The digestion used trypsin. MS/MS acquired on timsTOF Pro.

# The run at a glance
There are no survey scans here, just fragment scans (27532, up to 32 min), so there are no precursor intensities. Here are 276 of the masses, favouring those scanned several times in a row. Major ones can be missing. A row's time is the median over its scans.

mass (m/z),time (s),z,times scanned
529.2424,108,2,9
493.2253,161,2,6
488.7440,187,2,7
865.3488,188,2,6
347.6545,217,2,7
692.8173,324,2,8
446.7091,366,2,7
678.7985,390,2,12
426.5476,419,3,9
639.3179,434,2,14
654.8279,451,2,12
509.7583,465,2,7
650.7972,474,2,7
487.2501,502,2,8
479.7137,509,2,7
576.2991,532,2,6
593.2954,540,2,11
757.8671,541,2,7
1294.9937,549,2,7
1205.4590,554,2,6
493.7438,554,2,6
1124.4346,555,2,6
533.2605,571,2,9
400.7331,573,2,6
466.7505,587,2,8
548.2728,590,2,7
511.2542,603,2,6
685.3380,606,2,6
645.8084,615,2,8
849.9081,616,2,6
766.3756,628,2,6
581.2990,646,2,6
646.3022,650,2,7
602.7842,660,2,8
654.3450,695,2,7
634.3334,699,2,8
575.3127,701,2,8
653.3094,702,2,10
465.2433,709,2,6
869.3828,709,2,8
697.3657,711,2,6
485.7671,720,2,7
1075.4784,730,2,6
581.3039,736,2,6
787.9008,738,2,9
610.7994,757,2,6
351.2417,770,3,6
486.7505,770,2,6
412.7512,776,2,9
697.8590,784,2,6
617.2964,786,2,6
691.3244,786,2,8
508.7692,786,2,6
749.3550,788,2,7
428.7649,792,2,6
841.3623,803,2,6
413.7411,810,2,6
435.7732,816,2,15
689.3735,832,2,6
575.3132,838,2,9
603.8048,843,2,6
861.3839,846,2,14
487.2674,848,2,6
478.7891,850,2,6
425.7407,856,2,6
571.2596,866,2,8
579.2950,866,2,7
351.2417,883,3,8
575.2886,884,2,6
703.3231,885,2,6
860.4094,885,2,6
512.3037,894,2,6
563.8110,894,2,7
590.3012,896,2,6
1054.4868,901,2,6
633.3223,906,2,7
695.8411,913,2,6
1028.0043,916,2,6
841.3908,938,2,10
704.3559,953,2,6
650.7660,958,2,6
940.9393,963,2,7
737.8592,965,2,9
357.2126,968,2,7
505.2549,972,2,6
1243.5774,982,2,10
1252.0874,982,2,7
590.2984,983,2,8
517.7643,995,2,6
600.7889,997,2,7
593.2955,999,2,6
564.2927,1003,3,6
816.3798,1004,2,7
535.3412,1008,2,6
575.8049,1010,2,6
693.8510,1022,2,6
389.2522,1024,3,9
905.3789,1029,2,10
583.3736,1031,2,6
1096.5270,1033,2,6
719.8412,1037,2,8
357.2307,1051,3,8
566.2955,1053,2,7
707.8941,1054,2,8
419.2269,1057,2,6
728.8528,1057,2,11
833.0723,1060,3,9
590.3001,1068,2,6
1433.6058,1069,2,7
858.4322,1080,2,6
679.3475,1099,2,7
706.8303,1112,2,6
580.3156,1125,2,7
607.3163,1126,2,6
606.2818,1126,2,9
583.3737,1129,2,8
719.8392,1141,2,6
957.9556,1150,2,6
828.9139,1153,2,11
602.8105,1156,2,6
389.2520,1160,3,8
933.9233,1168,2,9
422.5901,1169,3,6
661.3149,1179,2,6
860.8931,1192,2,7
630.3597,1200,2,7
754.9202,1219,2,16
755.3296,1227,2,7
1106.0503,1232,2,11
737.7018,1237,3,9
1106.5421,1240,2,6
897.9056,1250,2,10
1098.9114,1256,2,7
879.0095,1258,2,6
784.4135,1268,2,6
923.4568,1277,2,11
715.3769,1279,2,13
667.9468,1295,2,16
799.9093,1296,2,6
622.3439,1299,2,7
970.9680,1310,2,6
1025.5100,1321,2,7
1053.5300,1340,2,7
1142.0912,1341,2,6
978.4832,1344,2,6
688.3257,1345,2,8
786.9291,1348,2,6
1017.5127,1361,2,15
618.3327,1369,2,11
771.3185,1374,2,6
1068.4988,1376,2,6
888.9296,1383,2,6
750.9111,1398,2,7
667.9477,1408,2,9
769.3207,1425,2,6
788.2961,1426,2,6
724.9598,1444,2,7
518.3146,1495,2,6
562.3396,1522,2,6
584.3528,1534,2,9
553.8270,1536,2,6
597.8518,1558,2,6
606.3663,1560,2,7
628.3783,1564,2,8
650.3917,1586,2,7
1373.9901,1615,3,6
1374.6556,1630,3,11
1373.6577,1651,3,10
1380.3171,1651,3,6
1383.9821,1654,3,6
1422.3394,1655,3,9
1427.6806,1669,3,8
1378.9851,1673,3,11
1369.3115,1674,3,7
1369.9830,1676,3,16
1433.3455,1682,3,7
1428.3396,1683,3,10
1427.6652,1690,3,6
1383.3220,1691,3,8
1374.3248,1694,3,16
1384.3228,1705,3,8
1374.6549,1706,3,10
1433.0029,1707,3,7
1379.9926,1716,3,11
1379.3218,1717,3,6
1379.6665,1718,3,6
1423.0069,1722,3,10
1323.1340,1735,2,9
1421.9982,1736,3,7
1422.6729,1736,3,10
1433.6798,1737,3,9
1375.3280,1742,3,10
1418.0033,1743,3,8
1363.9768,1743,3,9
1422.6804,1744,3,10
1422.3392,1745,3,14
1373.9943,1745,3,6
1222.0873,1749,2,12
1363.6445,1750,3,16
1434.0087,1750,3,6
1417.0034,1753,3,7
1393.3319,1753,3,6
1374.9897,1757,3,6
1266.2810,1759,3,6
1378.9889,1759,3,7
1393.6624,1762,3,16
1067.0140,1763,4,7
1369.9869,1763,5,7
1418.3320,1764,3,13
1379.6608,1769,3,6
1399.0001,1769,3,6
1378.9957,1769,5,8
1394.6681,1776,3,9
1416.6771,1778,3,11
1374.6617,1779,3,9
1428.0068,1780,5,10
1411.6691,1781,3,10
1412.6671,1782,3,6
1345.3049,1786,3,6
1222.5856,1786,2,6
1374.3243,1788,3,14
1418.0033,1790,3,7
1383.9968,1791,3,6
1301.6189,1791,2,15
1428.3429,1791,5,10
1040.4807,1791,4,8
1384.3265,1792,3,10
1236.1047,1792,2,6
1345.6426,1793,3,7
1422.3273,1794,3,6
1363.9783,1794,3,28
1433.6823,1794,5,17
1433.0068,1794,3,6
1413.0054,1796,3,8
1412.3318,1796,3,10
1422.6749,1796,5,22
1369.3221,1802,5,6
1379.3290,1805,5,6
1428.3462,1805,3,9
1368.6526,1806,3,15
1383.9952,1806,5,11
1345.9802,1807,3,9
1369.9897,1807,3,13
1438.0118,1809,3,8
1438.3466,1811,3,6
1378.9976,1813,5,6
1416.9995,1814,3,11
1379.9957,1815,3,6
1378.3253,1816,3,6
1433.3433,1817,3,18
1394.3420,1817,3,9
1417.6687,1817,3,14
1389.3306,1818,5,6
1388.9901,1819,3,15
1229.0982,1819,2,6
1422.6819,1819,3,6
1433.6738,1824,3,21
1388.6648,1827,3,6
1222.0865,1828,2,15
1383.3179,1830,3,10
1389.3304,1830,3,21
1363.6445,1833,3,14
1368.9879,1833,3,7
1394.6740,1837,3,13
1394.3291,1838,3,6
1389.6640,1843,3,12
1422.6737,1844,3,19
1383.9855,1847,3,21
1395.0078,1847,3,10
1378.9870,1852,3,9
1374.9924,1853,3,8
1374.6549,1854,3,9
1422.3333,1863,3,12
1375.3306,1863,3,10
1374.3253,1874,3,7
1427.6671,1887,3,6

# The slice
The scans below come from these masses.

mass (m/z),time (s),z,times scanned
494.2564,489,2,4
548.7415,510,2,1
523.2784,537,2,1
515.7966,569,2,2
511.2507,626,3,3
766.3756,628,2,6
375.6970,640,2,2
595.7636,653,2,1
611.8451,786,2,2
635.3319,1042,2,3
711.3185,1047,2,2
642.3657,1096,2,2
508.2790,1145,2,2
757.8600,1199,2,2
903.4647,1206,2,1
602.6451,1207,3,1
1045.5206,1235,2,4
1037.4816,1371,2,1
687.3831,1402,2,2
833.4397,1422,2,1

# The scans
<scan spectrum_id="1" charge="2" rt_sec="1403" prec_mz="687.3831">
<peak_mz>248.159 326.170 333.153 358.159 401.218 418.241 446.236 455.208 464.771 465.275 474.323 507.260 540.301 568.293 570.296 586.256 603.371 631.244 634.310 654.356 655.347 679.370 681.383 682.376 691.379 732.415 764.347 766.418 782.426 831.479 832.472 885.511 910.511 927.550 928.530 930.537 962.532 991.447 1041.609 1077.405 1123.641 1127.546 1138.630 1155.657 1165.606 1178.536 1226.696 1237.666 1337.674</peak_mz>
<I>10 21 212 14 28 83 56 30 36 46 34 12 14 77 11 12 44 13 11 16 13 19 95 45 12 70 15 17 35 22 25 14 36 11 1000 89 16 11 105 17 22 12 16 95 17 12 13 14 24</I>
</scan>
Labelled peaks:
m/z 248.159: y2
m/z 326.170: int. PVE
m/z 333.153: b3
m/z 358.159: int. VEE
m/z 418.241: a4
m/z 446.236: b4
m/z 455.208: int. PVEE
m/z 464.771: y8^2+
m/z 474.323: y4
m/z 568.293: int. PVEEL
m/z 603.371: y5
m/z 681.383: int. PVEELI
m/z 732.415: y6
m/z 831.479: y7
m/z 910.511: y8-H2O
m/z 928.530: y8
m/z 1041.609: y9
m/z 1138.630: y10-NH3
m/z 1155.657: y10
m/z 1226.696: y11
Potential peptides:
1) FANLPVEELITK | 99%

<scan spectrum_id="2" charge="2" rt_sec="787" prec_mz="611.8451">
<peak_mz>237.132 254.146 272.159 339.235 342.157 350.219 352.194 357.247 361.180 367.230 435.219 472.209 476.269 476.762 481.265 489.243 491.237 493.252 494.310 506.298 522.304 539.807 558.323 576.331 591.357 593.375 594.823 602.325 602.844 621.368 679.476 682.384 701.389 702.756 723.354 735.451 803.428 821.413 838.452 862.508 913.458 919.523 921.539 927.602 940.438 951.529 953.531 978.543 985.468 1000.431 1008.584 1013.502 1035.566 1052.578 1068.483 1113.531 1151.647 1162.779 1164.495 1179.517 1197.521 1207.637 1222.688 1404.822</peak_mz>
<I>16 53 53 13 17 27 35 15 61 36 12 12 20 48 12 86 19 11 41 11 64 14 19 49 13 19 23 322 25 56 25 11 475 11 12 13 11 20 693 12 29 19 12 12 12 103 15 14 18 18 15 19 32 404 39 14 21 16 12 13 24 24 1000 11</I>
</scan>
Labelled peaks:
m/z 237.132: int. HV
m/z 254.146: b3-H2O
m/z 272.159: b3
m/z 350.219: int. IHV
m/z 352.194: int. TIH
m/z 361.180: y3
m/z 367.230: b4-H2O
m/z 472.209: y4-NH3
m/z 476.269: y8^2+
m/z 489.243: y4
m/z 522.304: b5
m/z 576.331: y10^2+
m/z 593.375: a6
m/z 602.325: y5
m/z 602.844: parent-H2O^2+
m/z 621.368: b6
m/z 701.389: y6
m/z 821.413: y7-NH3
m/z 838.452: y7
m/z 862.508: b8
m/z 919.523: b9
m/z 951.529: y8
m/z 1035.566: y9-NH3
m/z 1052.578: y9
m/z 1151.647: y10
m/z 1222.688: parent
Potential peptides:
1) AVTIHVLQGER | 99%

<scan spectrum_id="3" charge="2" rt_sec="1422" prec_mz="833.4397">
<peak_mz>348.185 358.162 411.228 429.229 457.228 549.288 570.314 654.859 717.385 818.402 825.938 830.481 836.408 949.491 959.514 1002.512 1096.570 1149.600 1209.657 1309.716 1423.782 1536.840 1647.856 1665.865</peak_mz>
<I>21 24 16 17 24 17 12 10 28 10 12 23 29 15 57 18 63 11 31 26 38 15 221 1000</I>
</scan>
Labelled peaks:
m/z 348.185: y3
m/z 358.162: b3
m/z 457.228: b4
m/z 570.314: b5
m/z 654.859: y12^2+
m/z 717.385: y7
m/z 818.402: b7-H2O
m/z 830.481: y8
m/z 836.408: b7
m/z 949.491: b8
m/z 959.514: y9
m/z 1002.512: b9-H2O
m/z 1096.570: y10
m/z 1209.657: y11
m/z 1423.782: y13
m/z 1536.840: y14
Potential peptides:
1) ELDVLHELAQGLSNK | 99%

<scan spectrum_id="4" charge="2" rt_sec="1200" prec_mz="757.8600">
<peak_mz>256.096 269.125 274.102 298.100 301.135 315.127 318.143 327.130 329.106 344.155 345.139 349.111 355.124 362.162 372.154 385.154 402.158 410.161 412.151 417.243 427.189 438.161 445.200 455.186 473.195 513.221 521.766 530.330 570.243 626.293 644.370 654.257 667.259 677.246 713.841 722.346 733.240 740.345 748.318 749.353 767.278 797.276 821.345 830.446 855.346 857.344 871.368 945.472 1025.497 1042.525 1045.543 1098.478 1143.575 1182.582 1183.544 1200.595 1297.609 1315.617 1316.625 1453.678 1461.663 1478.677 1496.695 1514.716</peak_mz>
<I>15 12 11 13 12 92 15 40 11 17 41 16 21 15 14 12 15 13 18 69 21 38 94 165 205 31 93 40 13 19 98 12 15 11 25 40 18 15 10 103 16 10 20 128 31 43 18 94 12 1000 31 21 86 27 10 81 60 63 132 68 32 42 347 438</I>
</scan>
Labelled peaks:
m/z 274.102: int. DGT
m/z 298.100: b3-NH3
m/z 315.127: b3
m/z 344.155: a4
m/z 355.124: b4-NH3
m/z 372.154: b4
m/z 402.158: int. QDGT
m/z 417.243: y3
m/z 445.200: a5
m/z 455.186: b5-H2O
m/z 473.195: b5
m/z 521.766: y8^2+
m/z 530.330: y4
m/z 570.243: b6
m/z 626.293: int. PDWNL
m/z 644.370: y5
m/z 667.259: b7-H2O
m/z 722.346: y12^2+
m/z 749.353: parent-NH3^2+
m/z 830.446: y6
m/z 945.472: y7
m/z 1025.497: y8-NH3
m/z 1042.525: y8
m/z 1098.478: b10
m/z 1143.575: y9
m/z 1182.582: y10-H2O
m/z 1200.595: y10
m/z 1297.609: y11-H2O
m/z 1315.617: y11
m/z 1514.716: parent
Potential peptides:
1) AQDGTPDWNLIER | 50%
2) AQDGTPDWNIIER | 50%
Mass alone cannot separate the I and L versions.

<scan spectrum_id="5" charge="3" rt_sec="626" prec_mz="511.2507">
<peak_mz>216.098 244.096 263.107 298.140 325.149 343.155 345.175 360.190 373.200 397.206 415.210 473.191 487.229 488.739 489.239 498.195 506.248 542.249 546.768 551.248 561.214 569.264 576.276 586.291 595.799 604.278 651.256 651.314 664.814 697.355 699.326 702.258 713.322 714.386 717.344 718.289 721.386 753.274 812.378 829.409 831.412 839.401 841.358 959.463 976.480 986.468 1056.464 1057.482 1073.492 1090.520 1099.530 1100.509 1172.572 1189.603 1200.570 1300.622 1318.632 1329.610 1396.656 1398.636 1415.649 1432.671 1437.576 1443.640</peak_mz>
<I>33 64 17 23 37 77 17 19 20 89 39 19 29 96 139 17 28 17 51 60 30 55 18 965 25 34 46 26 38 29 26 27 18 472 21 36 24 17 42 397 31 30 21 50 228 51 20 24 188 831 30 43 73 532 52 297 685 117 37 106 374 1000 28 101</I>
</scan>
Labelled peaks:
m/z 325.149: b3-H2O
m/z 343.155: b3
m/z 415.210: y7^2+
m/z 488.739: y8^2+
m/z 489.239: y4
m/z 569.264: y5-NH3
m/z 586.291: y5
m/z 651.314: y11-NH3^2+
m/z 697.355: y6-NH3
m/z 714.386: y6
m/z 812.378: y7-NH3
m/z 829.409: y7
m/z 959.463: y8-NH3
m/z 976.480: y8
m/z 1073.492: y9-NH3
m/z 1090.520: y9
m/z 1189.603: y10
m/z 1300.622: y11-H2O
m/z 1318.632: y11
m/z 1415.649: y12-NH3
m/z 1432.671: y12
Potential peptides:
1) VNEVNFDKPENAR | 99%

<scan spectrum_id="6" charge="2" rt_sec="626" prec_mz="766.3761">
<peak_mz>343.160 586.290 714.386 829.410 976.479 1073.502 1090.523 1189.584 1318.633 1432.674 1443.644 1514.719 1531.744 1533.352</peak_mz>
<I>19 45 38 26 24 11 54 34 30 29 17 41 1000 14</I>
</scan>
Same neutral mass as scan 5, at another charge and at about the same time. The peaks in common include that scan's y5, y6, y7, y8, y9, y10, y11 and y12.
Labelled peaks:
m/z 343.160: b3
m/z 586.290: y5
m/z 714.386: y6
m/z 829.410: y7
m/z 976.479: y8
m/z 1073.502: y9-NH3
m/z 1090.523: y9
m/z 1189.584: y10
m/z 1318.633: y11
m/z 1432.674: y12
m/z 1531.744: parent
Potential peptides:
1) VNEVNFDKPENAR | 99%

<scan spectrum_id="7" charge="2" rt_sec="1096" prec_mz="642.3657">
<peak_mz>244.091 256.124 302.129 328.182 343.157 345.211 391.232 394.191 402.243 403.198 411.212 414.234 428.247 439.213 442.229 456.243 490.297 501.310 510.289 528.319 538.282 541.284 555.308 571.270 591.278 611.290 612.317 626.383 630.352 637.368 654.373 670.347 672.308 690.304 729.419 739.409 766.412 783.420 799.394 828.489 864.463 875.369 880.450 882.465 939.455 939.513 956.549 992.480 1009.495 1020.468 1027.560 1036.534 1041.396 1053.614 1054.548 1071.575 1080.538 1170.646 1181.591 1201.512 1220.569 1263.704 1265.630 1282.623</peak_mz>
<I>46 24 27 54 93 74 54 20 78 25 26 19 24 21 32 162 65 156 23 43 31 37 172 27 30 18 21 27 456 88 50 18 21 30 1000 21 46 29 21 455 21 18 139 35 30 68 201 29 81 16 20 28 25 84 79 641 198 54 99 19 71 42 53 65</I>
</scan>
Labelled peaks:
m/z 244.091: int. DQ
m/z 328.182: b3
m/z 343.157: int. VDQ
m/z 402.243: y3
m/z 428.247: a4
m/z 439.213: b4-NH3
m/z 442.229: int. VDQV
m/z 456.243: b4
m/z 501.310: y4
m/z 538.282: b5-NH3
m/z 555.308: b5
m/z 626.383: a6
m/z 630.352: y5
m/z 654.373: b6
m/z 729.419: y6
m/z 783.420: b7
m/z 828.489: y7
m/z 864.463: b8-H2O
m/z 939.513: y8-NH3
m/z 956.549: y8
m/z 1054.548: y9-NH3
m/z 1071.575: y9
m/z 1170.646: y10
Potential peptides:
1) LVDQVVEVVQR | 99%

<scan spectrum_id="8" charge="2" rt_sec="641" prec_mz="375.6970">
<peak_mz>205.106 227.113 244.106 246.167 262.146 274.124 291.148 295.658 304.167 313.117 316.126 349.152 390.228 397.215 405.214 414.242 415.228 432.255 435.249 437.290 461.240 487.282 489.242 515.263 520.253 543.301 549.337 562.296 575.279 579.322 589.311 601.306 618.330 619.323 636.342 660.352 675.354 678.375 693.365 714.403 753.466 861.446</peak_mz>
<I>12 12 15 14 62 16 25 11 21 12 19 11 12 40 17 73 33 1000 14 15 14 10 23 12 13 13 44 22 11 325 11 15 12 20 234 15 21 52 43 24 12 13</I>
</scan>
Labelled peaks:
m/z 262.146: y2
m/z 405.214: int. FGLS
m/z 414.242: y4-H2O
m/z 415.228: y4-NH3
m/z 432.255: y4
m/z 489.242: b6
m/z 562.296: y5-NH3
m/z 579.322: y5
m/z 618.330: y6-H2O
m/z 619.323: y6-NH3
m/z 636.342: y6
m/z 675.354: y7-H2O
m/z 693.365: y7
Potential peptides:
1) GGGFGLSR | 99%

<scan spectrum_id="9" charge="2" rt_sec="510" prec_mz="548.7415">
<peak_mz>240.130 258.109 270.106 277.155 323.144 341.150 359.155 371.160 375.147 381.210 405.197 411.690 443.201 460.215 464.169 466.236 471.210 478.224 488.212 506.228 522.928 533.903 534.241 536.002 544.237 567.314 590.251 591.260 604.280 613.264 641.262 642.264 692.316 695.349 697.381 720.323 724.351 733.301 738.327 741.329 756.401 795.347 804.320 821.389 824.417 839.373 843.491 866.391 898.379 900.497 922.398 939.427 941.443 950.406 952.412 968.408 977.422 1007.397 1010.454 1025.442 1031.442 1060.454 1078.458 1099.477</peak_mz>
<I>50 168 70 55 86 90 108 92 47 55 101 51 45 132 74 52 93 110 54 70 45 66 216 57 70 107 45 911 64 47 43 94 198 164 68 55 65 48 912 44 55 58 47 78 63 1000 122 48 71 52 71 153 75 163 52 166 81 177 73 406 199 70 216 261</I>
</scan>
Labelled peaks:
m/z 258.109: b3
m/z 341.150: b4-H2O
m/z 359.155: b4
m/z 405.197: y3
m/z 488.212: b5-H2O
m/z 506.228: b5
m/z 534.241: y4
m/z 591.260: y5
m/z 720.323: y6-H2O
m/z 738.327: y6
m/z 839.373: y7
m/z 950.406: y8-H2O
m/z 968.408: y8
m/z 1025.442: y9
Potential peptides:
1) AGETFGEEKE | 99%

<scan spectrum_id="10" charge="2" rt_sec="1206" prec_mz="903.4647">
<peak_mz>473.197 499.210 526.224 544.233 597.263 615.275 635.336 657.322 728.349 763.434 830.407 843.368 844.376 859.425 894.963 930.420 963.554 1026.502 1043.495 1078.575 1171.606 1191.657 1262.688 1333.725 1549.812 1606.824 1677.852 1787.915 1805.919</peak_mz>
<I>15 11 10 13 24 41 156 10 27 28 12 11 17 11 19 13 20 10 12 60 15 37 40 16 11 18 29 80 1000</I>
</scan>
Labelled peaks:
m/z 473.197: b6
m/z 526.224: b7-H2O
m/z 544.233: b7
m/z 597.263: b8-H2O
m/z 615.275: b8
m/z 635.336: y5
m/z 728.349: b9
m/z 763.434: y6
m/z 830.407: b17^2+
m/z 843.368: b10
m/z 859.425: y17-NH3^2+
m/z 894.963: parent-NH3^2+
m/z 930.420: b11
m/z 963.554: y8
m/z 1043.495: b12
m/z 1078.575: y9
m/z 1171.606: b13
m/z 1191.657: y10
m/z 1262.688: y11
m/z 1333.725: y12
m/z 1549.812: y14
m/z 1606.824: y15
m/z 1677.852: y16
m/z 1805.919: parent
Potential peptides:
1) AGAGTDAAIDSLKPYLDK | 99%

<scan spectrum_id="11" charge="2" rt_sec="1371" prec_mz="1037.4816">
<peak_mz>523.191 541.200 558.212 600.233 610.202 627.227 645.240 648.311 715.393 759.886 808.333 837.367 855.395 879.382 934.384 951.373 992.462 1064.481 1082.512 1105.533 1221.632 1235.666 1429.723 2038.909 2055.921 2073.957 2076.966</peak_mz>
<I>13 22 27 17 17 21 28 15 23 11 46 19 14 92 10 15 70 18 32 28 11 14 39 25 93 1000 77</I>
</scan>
Labelled peaks:
m/z 558.212: b5
m/z 627.227: b6-H2O
m/z 645.240: b6
m/z 648.311: y5
m/z 808.333: y6
m/z 837.367: b8-H2O
m/z 855.395: b8
m/z 879.382: y7
m/z 992.462: y8
m/z 1064.481: b10-H2O
m/z 1082.512: b10
m/z 1105.533: y9
m/z 1429.723: y12
m/z 2073.957: parent
Potential peptides:
1) EQGNESPLNIIAC(+57.02)ENMVR | 90%

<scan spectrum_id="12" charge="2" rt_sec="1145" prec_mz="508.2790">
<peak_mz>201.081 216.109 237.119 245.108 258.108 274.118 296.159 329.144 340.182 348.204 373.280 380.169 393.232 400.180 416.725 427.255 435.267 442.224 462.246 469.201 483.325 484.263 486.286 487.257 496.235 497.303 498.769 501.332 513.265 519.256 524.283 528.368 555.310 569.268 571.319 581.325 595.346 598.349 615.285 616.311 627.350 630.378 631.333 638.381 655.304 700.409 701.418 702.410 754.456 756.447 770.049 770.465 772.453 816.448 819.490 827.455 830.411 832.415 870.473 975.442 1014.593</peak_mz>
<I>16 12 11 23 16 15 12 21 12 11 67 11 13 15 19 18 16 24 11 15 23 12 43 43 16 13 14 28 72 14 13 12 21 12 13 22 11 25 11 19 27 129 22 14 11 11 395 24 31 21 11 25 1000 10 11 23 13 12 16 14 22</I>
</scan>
Labelled peaks:
m/z 216.109: a2
m/z 258.108: int. EQ
m/z 329.144: int. AEQ
m/z 373.280: y3
m/z 400.180: int. AAEQ
m/z 483.325: y4-H2O
m/z 501.332: y4
m/z 630.378: y5
m/z 701.418: y6
m/z 772.453: y7
Potential peptides:
1) GWAAEQLLK | 99%

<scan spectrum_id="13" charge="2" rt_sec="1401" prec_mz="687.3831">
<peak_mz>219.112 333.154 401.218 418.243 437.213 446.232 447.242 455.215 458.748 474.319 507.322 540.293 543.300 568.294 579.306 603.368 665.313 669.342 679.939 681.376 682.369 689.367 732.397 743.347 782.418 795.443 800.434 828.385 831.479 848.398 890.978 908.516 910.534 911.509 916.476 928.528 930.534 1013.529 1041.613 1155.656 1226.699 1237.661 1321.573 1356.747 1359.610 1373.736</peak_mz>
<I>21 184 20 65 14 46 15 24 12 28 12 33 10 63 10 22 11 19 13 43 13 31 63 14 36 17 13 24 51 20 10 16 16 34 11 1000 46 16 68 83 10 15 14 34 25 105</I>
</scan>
The same precursor as scan 1 and at about the same time. Shared peaks include scan 1's b3, y5, y7, y8, y9, y10 and y11.
Labelled peaks:
m/z 219.112: b2
m/z 333.154: b3
m/z 455.215: int. PVEE
m/z 568.294: int. PVEEL
m/z 603.368: y5
m/z 681.376: int. PVEELI
m/z 831.479: y7
m/z 911.509: y8-NH3
m/z 928.528: y8
m/z 1013.529: b9
m/z 1041.613: y9
m/z 1155.656: y10
m/z 1226.699: y11
Potential peptides:
1) FANLPVEELITK | 99%

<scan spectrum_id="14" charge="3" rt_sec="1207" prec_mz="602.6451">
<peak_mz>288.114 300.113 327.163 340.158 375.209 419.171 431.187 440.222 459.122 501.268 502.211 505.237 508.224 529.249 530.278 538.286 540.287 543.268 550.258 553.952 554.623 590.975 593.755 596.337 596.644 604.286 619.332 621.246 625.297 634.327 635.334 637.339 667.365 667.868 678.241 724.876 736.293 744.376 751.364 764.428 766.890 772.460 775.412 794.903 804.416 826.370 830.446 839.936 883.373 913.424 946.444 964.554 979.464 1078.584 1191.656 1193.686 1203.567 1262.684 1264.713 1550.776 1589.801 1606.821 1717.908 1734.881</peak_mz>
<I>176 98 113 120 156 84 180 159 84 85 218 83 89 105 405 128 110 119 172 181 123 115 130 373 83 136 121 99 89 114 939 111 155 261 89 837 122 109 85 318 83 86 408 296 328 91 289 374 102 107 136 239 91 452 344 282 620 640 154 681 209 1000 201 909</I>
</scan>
Same neutral mass as scan 10, in a different charge state and at about the same time. Shared peaks include that scan's y5, y9, y10, y11 and y15.
Labelled peaks:
m/z 340.158: b5-H2O
m/z 538.286: y4
m/z 596.337: y10^2+
m/z 596.644: parent-H2O^3+
m/z 635.334: y5
m/z 667.365: y12^2+
m/z 724.876: y13^2+
m/z 766.890: y14-NH3^2+
m/z 775.412: y14^2+
m/z 794.903: y15-H2O^2+
m/z 830.446: y16-H2O^2+
m/z 1078.584: y9
m/z 1191.656: y10
m/z 1262.684: y11
m/z 1589.801: y15-NH3
m/z 1606.821: y15
m/z 1734.881: y17
Potential peptides:
1) AGAGTDAAIDSLKPYLDK | 99%

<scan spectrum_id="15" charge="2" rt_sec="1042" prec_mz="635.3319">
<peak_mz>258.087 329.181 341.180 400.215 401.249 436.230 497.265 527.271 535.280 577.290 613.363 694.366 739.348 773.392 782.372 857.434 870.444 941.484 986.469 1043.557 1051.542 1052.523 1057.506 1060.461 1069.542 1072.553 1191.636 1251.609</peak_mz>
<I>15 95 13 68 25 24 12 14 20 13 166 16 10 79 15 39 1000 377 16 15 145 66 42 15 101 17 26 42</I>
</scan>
Labelled peaks:
m/z 258.087: int. PC(+57.02)
m/z 329.181: b3
m/z 400.215: b4
m/z 497.265: b5
m/z 535.280: y9^2+
m/z 613.363: y5
m/z 773.392: y6
m/z 870.444: y7
m/z 941.484: y8
m/z 1051.542: y9-H2O
m/z 1052.523: y9-NH3
m/z 1069.542: y9
Potential peptides:
1) SLQAPC(+57.02)PDIIR | 99%

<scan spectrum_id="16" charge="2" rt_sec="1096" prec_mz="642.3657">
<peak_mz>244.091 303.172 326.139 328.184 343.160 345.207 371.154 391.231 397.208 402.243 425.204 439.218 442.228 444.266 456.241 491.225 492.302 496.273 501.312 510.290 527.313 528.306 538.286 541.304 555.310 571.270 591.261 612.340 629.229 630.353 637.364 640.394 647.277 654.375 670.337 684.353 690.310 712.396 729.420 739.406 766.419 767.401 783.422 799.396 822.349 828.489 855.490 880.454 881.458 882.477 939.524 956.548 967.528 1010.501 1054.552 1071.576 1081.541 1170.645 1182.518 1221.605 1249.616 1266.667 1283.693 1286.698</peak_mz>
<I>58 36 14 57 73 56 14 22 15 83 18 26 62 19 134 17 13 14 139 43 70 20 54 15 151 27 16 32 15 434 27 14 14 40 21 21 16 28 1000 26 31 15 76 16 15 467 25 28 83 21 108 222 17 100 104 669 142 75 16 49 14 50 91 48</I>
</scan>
Same precursor as scan 7 and at about the same time. Shared peaks include that scan's y3, y4, y5, y6, y7, y8, y9 and y10.
Labelled peaks:
m/z 244.091: int. DQ
m/z 303.172: y2
m/z 328.184: b3
m/z 343.160: int. VDQ
m/z 402.243: y3
m/z 439.218: b4-NH3
m/z 442.228: int. VDQV
m/z 456.241: b4
m/z 501.312: y4
m/z 527.313: a5
m/z 538.286: b5-NH3
m/z 555.310: b5
m/z 612.340: y5-H2O
m/z 630.353: y5
m/z 654.375: b6
m/z 712.396: y6-NH3
m/z 729.420: y6
m/z 783.422: b7
m/z 828.489: y7
m/z 882.477: b8
m/z 939.524: y8-NH3
m/z 956.548: y8
m/z 1054.552: y9-NH3
m/z 1071.576: y9
m/z 1170.645: y10
Potential peptides:
1) LVDQVVEVVQR | 99%

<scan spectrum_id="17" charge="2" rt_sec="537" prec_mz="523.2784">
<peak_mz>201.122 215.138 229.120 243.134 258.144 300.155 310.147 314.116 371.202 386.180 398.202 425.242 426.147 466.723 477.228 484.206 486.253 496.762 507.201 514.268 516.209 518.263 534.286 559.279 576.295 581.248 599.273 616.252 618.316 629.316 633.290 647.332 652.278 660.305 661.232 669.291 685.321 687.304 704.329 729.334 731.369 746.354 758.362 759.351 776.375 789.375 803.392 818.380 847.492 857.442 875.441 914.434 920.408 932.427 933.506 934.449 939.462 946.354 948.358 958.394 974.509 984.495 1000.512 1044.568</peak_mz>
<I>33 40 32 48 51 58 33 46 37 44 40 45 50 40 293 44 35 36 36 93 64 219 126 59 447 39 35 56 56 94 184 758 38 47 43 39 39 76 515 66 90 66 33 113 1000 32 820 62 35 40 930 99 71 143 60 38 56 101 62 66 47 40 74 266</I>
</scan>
Labelled peaks:
m/z 258.144: y2-H2O
m/z 300.155: int. VEA
m/z 477.228: y4
m/z 514.268: parent-H2O^2+
m/z 576.295: y5
m/z 629.316: y6-H2O
m/z 647.332: y6
m/z 758.362: y7-H2O
m/z 759.351: y7-NH3
m/z 776.375: y7
m/z 875.441: y8
m/z 974.509: y9
Potential peptides:
1) AVVEAVSNEK | 99%

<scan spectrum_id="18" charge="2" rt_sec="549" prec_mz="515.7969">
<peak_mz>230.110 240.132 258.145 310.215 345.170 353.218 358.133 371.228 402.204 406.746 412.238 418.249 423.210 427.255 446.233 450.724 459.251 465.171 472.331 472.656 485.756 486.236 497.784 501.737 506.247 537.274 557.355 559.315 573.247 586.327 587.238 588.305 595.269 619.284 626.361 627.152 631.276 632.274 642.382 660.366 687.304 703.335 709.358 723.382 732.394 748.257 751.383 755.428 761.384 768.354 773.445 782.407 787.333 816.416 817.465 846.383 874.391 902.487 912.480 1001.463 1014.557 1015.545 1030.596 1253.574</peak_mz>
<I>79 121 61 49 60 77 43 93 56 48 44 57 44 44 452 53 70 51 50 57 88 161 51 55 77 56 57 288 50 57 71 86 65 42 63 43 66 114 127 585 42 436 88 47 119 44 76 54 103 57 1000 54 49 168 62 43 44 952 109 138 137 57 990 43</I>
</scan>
Labelled peaks:
m/z 240.132: b2-H2O
m/z 258.145: b2
m/z 353.218: b3-H2O
m/z 371.228: b3
m/z 446.233: y4
m/z 559.315: y5
m/z 660.366: y6
m/z 755.428: y7-H2O
m/z 773.445: y7
m/z 902.487: y8
Potential peptides:
1) KEITLEAAR | 99%

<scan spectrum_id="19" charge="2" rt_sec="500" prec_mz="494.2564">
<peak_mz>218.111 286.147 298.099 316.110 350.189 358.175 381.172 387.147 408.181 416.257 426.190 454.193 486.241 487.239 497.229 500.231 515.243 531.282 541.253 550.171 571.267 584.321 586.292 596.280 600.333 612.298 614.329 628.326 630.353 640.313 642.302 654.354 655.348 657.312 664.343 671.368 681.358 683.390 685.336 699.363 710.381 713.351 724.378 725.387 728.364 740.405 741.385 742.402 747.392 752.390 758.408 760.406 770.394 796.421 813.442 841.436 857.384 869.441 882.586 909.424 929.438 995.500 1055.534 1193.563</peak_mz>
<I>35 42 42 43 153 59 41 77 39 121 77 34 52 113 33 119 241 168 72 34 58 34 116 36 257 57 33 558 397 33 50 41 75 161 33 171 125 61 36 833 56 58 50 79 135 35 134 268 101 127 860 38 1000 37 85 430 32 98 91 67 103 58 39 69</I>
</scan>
Labelled peaks:
m/z 218.111: y2
m/z 358.175: b4
m/z 531.282: y5
m/z 586.292: b6
m/z 630.353: y6
m/z 671.368: a7
m/z 681.358: b7-H2O
m/z 699.363: b7
m/z 752.390: b8-H2O
m/z 770.394: b8
m/z 813.442: a9
m/z 841.436: b9
Potential peptides:
1) QASAVELAAQ | 70%

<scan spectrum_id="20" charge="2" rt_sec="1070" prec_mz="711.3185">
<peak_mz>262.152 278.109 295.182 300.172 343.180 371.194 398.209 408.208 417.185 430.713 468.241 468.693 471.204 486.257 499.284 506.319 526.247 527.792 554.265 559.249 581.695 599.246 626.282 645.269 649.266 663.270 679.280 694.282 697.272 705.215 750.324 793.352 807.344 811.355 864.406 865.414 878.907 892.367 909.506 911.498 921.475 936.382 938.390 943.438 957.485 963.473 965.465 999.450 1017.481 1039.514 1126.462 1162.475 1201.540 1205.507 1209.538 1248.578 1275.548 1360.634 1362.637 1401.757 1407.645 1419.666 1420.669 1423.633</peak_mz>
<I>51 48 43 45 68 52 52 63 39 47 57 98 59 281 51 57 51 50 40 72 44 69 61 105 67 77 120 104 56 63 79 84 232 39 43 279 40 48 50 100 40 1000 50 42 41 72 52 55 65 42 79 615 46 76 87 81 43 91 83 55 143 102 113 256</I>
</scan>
Labelled peaks:
m/z 371.194: y4-H2O
m/z 468.241: y5-H2O
m/z 468.693: b8^2+
m/z 486.257: y5
m/z 679.280: b5
m/z 750.324: b6
m/z 807.344: b7
m/z 936.382: b8
m/z 1162.475: b10
m/z 1275.548: b11
Potential peptides:
1) REFMDAGEPEIGA | 99%

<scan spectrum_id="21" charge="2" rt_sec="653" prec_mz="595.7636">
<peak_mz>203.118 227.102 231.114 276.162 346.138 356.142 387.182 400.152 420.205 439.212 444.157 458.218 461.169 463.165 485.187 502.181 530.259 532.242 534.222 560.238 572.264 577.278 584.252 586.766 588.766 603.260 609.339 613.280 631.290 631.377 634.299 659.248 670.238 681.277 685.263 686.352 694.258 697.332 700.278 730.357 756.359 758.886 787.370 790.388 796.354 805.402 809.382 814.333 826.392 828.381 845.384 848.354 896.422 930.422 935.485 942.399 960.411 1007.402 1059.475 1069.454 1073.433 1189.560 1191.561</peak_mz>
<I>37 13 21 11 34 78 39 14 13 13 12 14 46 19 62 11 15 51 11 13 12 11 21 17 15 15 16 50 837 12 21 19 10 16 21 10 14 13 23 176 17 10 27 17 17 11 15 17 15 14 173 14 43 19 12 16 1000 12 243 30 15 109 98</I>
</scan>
Labelled peaks:
m/z 203.118: a2
m/z 227.102: int. PE
m/z 231.114: b2
m/z 346.138: b3
m/z 356.142: int. PEE
m/z 387.182: y3-H2O
m/z 461.169: b4
m/z 485.187: int. PEEE
m/z 532.242: a5
m/z 560.238: b5
m/z 586.766: parent-H2O^2+
m/z 613.280: y5-H2O
m/z 631.290: y5
m/z 730.357: y6
m/z 845.384: y7
m/z 942.399: y8-H2O
m/z 960.411: y8
m/z 1059.475: y9
Potential peptides:
1) MVDDVPEEEK | 99%

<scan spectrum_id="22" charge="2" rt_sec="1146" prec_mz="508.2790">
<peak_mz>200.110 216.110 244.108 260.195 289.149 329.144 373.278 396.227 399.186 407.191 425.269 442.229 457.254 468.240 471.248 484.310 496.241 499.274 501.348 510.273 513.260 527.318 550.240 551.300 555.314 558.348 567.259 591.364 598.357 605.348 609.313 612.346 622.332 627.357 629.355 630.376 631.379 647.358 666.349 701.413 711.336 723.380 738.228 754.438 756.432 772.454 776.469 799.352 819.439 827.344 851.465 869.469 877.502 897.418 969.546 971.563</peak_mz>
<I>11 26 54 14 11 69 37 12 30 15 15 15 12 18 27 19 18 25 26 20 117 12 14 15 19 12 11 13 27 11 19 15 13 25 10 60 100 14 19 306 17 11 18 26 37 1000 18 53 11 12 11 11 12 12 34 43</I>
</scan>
The same precursor as scan 12 and at about the same time. Recurring here: that scan's y3, y5, y6 and y7.
Labelled peaks:
m/z 216.110: a2
m/z 244.108: b2
m/z 260.195: y2
m/z 329.144: int. AEQ
m/z 373.278: y3
m/z 442.229: int. AEQL
m/z 471.248: y8-NH3^2+
m/z 484.310: y4-NH3
m/z 499.274: parent-H2O^2+
m/z 630.376: y5
m/z 701.413: y6
m/z 754.438: y7-H2O
m/z 772.454: y7
Potential peptides:
1) GWAAEQLLK | 99%

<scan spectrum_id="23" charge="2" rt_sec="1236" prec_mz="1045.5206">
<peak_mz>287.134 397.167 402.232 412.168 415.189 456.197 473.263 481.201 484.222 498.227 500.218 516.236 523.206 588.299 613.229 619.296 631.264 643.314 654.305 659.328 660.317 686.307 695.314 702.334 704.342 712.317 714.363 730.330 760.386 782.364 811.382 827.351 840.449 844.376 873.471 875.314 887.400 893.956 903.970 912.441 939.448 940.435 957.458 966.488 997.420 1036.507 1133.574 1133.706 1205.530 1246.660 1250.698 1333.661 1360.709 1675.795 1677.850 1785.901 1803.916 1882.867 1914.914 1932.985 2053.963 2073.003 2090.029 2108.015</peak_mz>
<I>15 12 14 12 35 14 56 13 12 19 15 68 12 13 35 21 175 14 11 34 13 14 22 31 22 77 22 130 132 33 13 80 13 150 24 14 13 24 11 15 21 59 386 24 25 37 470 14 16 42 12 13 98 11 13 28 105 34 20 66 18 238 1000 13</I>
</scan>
Labelled peaks:
m/z 287.134: b3
m/z 402.232: y4
m/z 415.189: b4
m/z 473.263: y5
m/z 498.227: b5-H2O
m/z 516.236: b5
m/z 588.299: y6
m/z 631.264: b6
m/z 659.328: y7
m/z 702.334: a7
m/z 712.317: b7-H2O
m/z 730.330: b7
m/z 760.386: y8
m/z 827.351: b8-NH3
m/z 844.376: b8
m/z 873.471: y9
m/z 893.956: y17-NH3^2+
m/z 939.448: b9-H2O
m/z 940.435: b9-NH3
m/z 957.458: b9
m/z 966.488: y18^2+
m/z 1036.507: parent-H2O^2+
m/z 1133.574: y11
m/z 1246.660: y12
m/z 1360.709: y13
m/z 1785.901: y17-H2O
m/z 1803.916: y17
m/z 1914.914: y18-NH3
m/z 2090.029: parent
Potential peptides:
1) SAQQTDVNLPYITADATGPK | 99%

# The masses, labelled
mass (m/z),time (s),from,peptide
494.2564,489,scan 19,QASAVELAAQ (uncertain)
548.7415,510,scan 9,AGETFGEEKE
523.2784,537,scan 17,AVVEAVSNEK
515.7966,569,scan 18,KEITLEAAR
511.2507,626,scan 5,VNEVNFDKPENAR
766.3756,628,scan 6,VNEVNFDKPENAR
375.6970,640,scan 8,GGGFGLSR
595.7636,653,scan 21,MVDDVPEEEK
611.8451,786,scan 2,AVTIHVLQGER
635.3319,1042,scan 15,SLQAPC(+57.02)PDIIR
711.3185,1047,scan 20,REFMDAGEPEIGA
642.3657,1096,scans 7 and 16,LVDQVVEVVQR
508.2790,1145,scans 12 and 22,GWAAEQLLK
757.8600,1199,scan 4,AQDGTPDWNLIER (I or L uncertain)
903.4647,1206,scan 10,AGAGTDAAIDSLKPYLDK
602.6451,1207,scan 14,AGAGTDAAIDSLKPYLDK
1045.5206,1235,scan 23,SAQQTDVNLPYITADATGPK
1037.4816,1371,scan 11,EQGNESPLNIIAC(+57.02)ENMVR
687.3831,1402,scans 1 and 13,FANLPVEELITK
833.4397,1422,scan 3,ELDVLHELAQGLSNK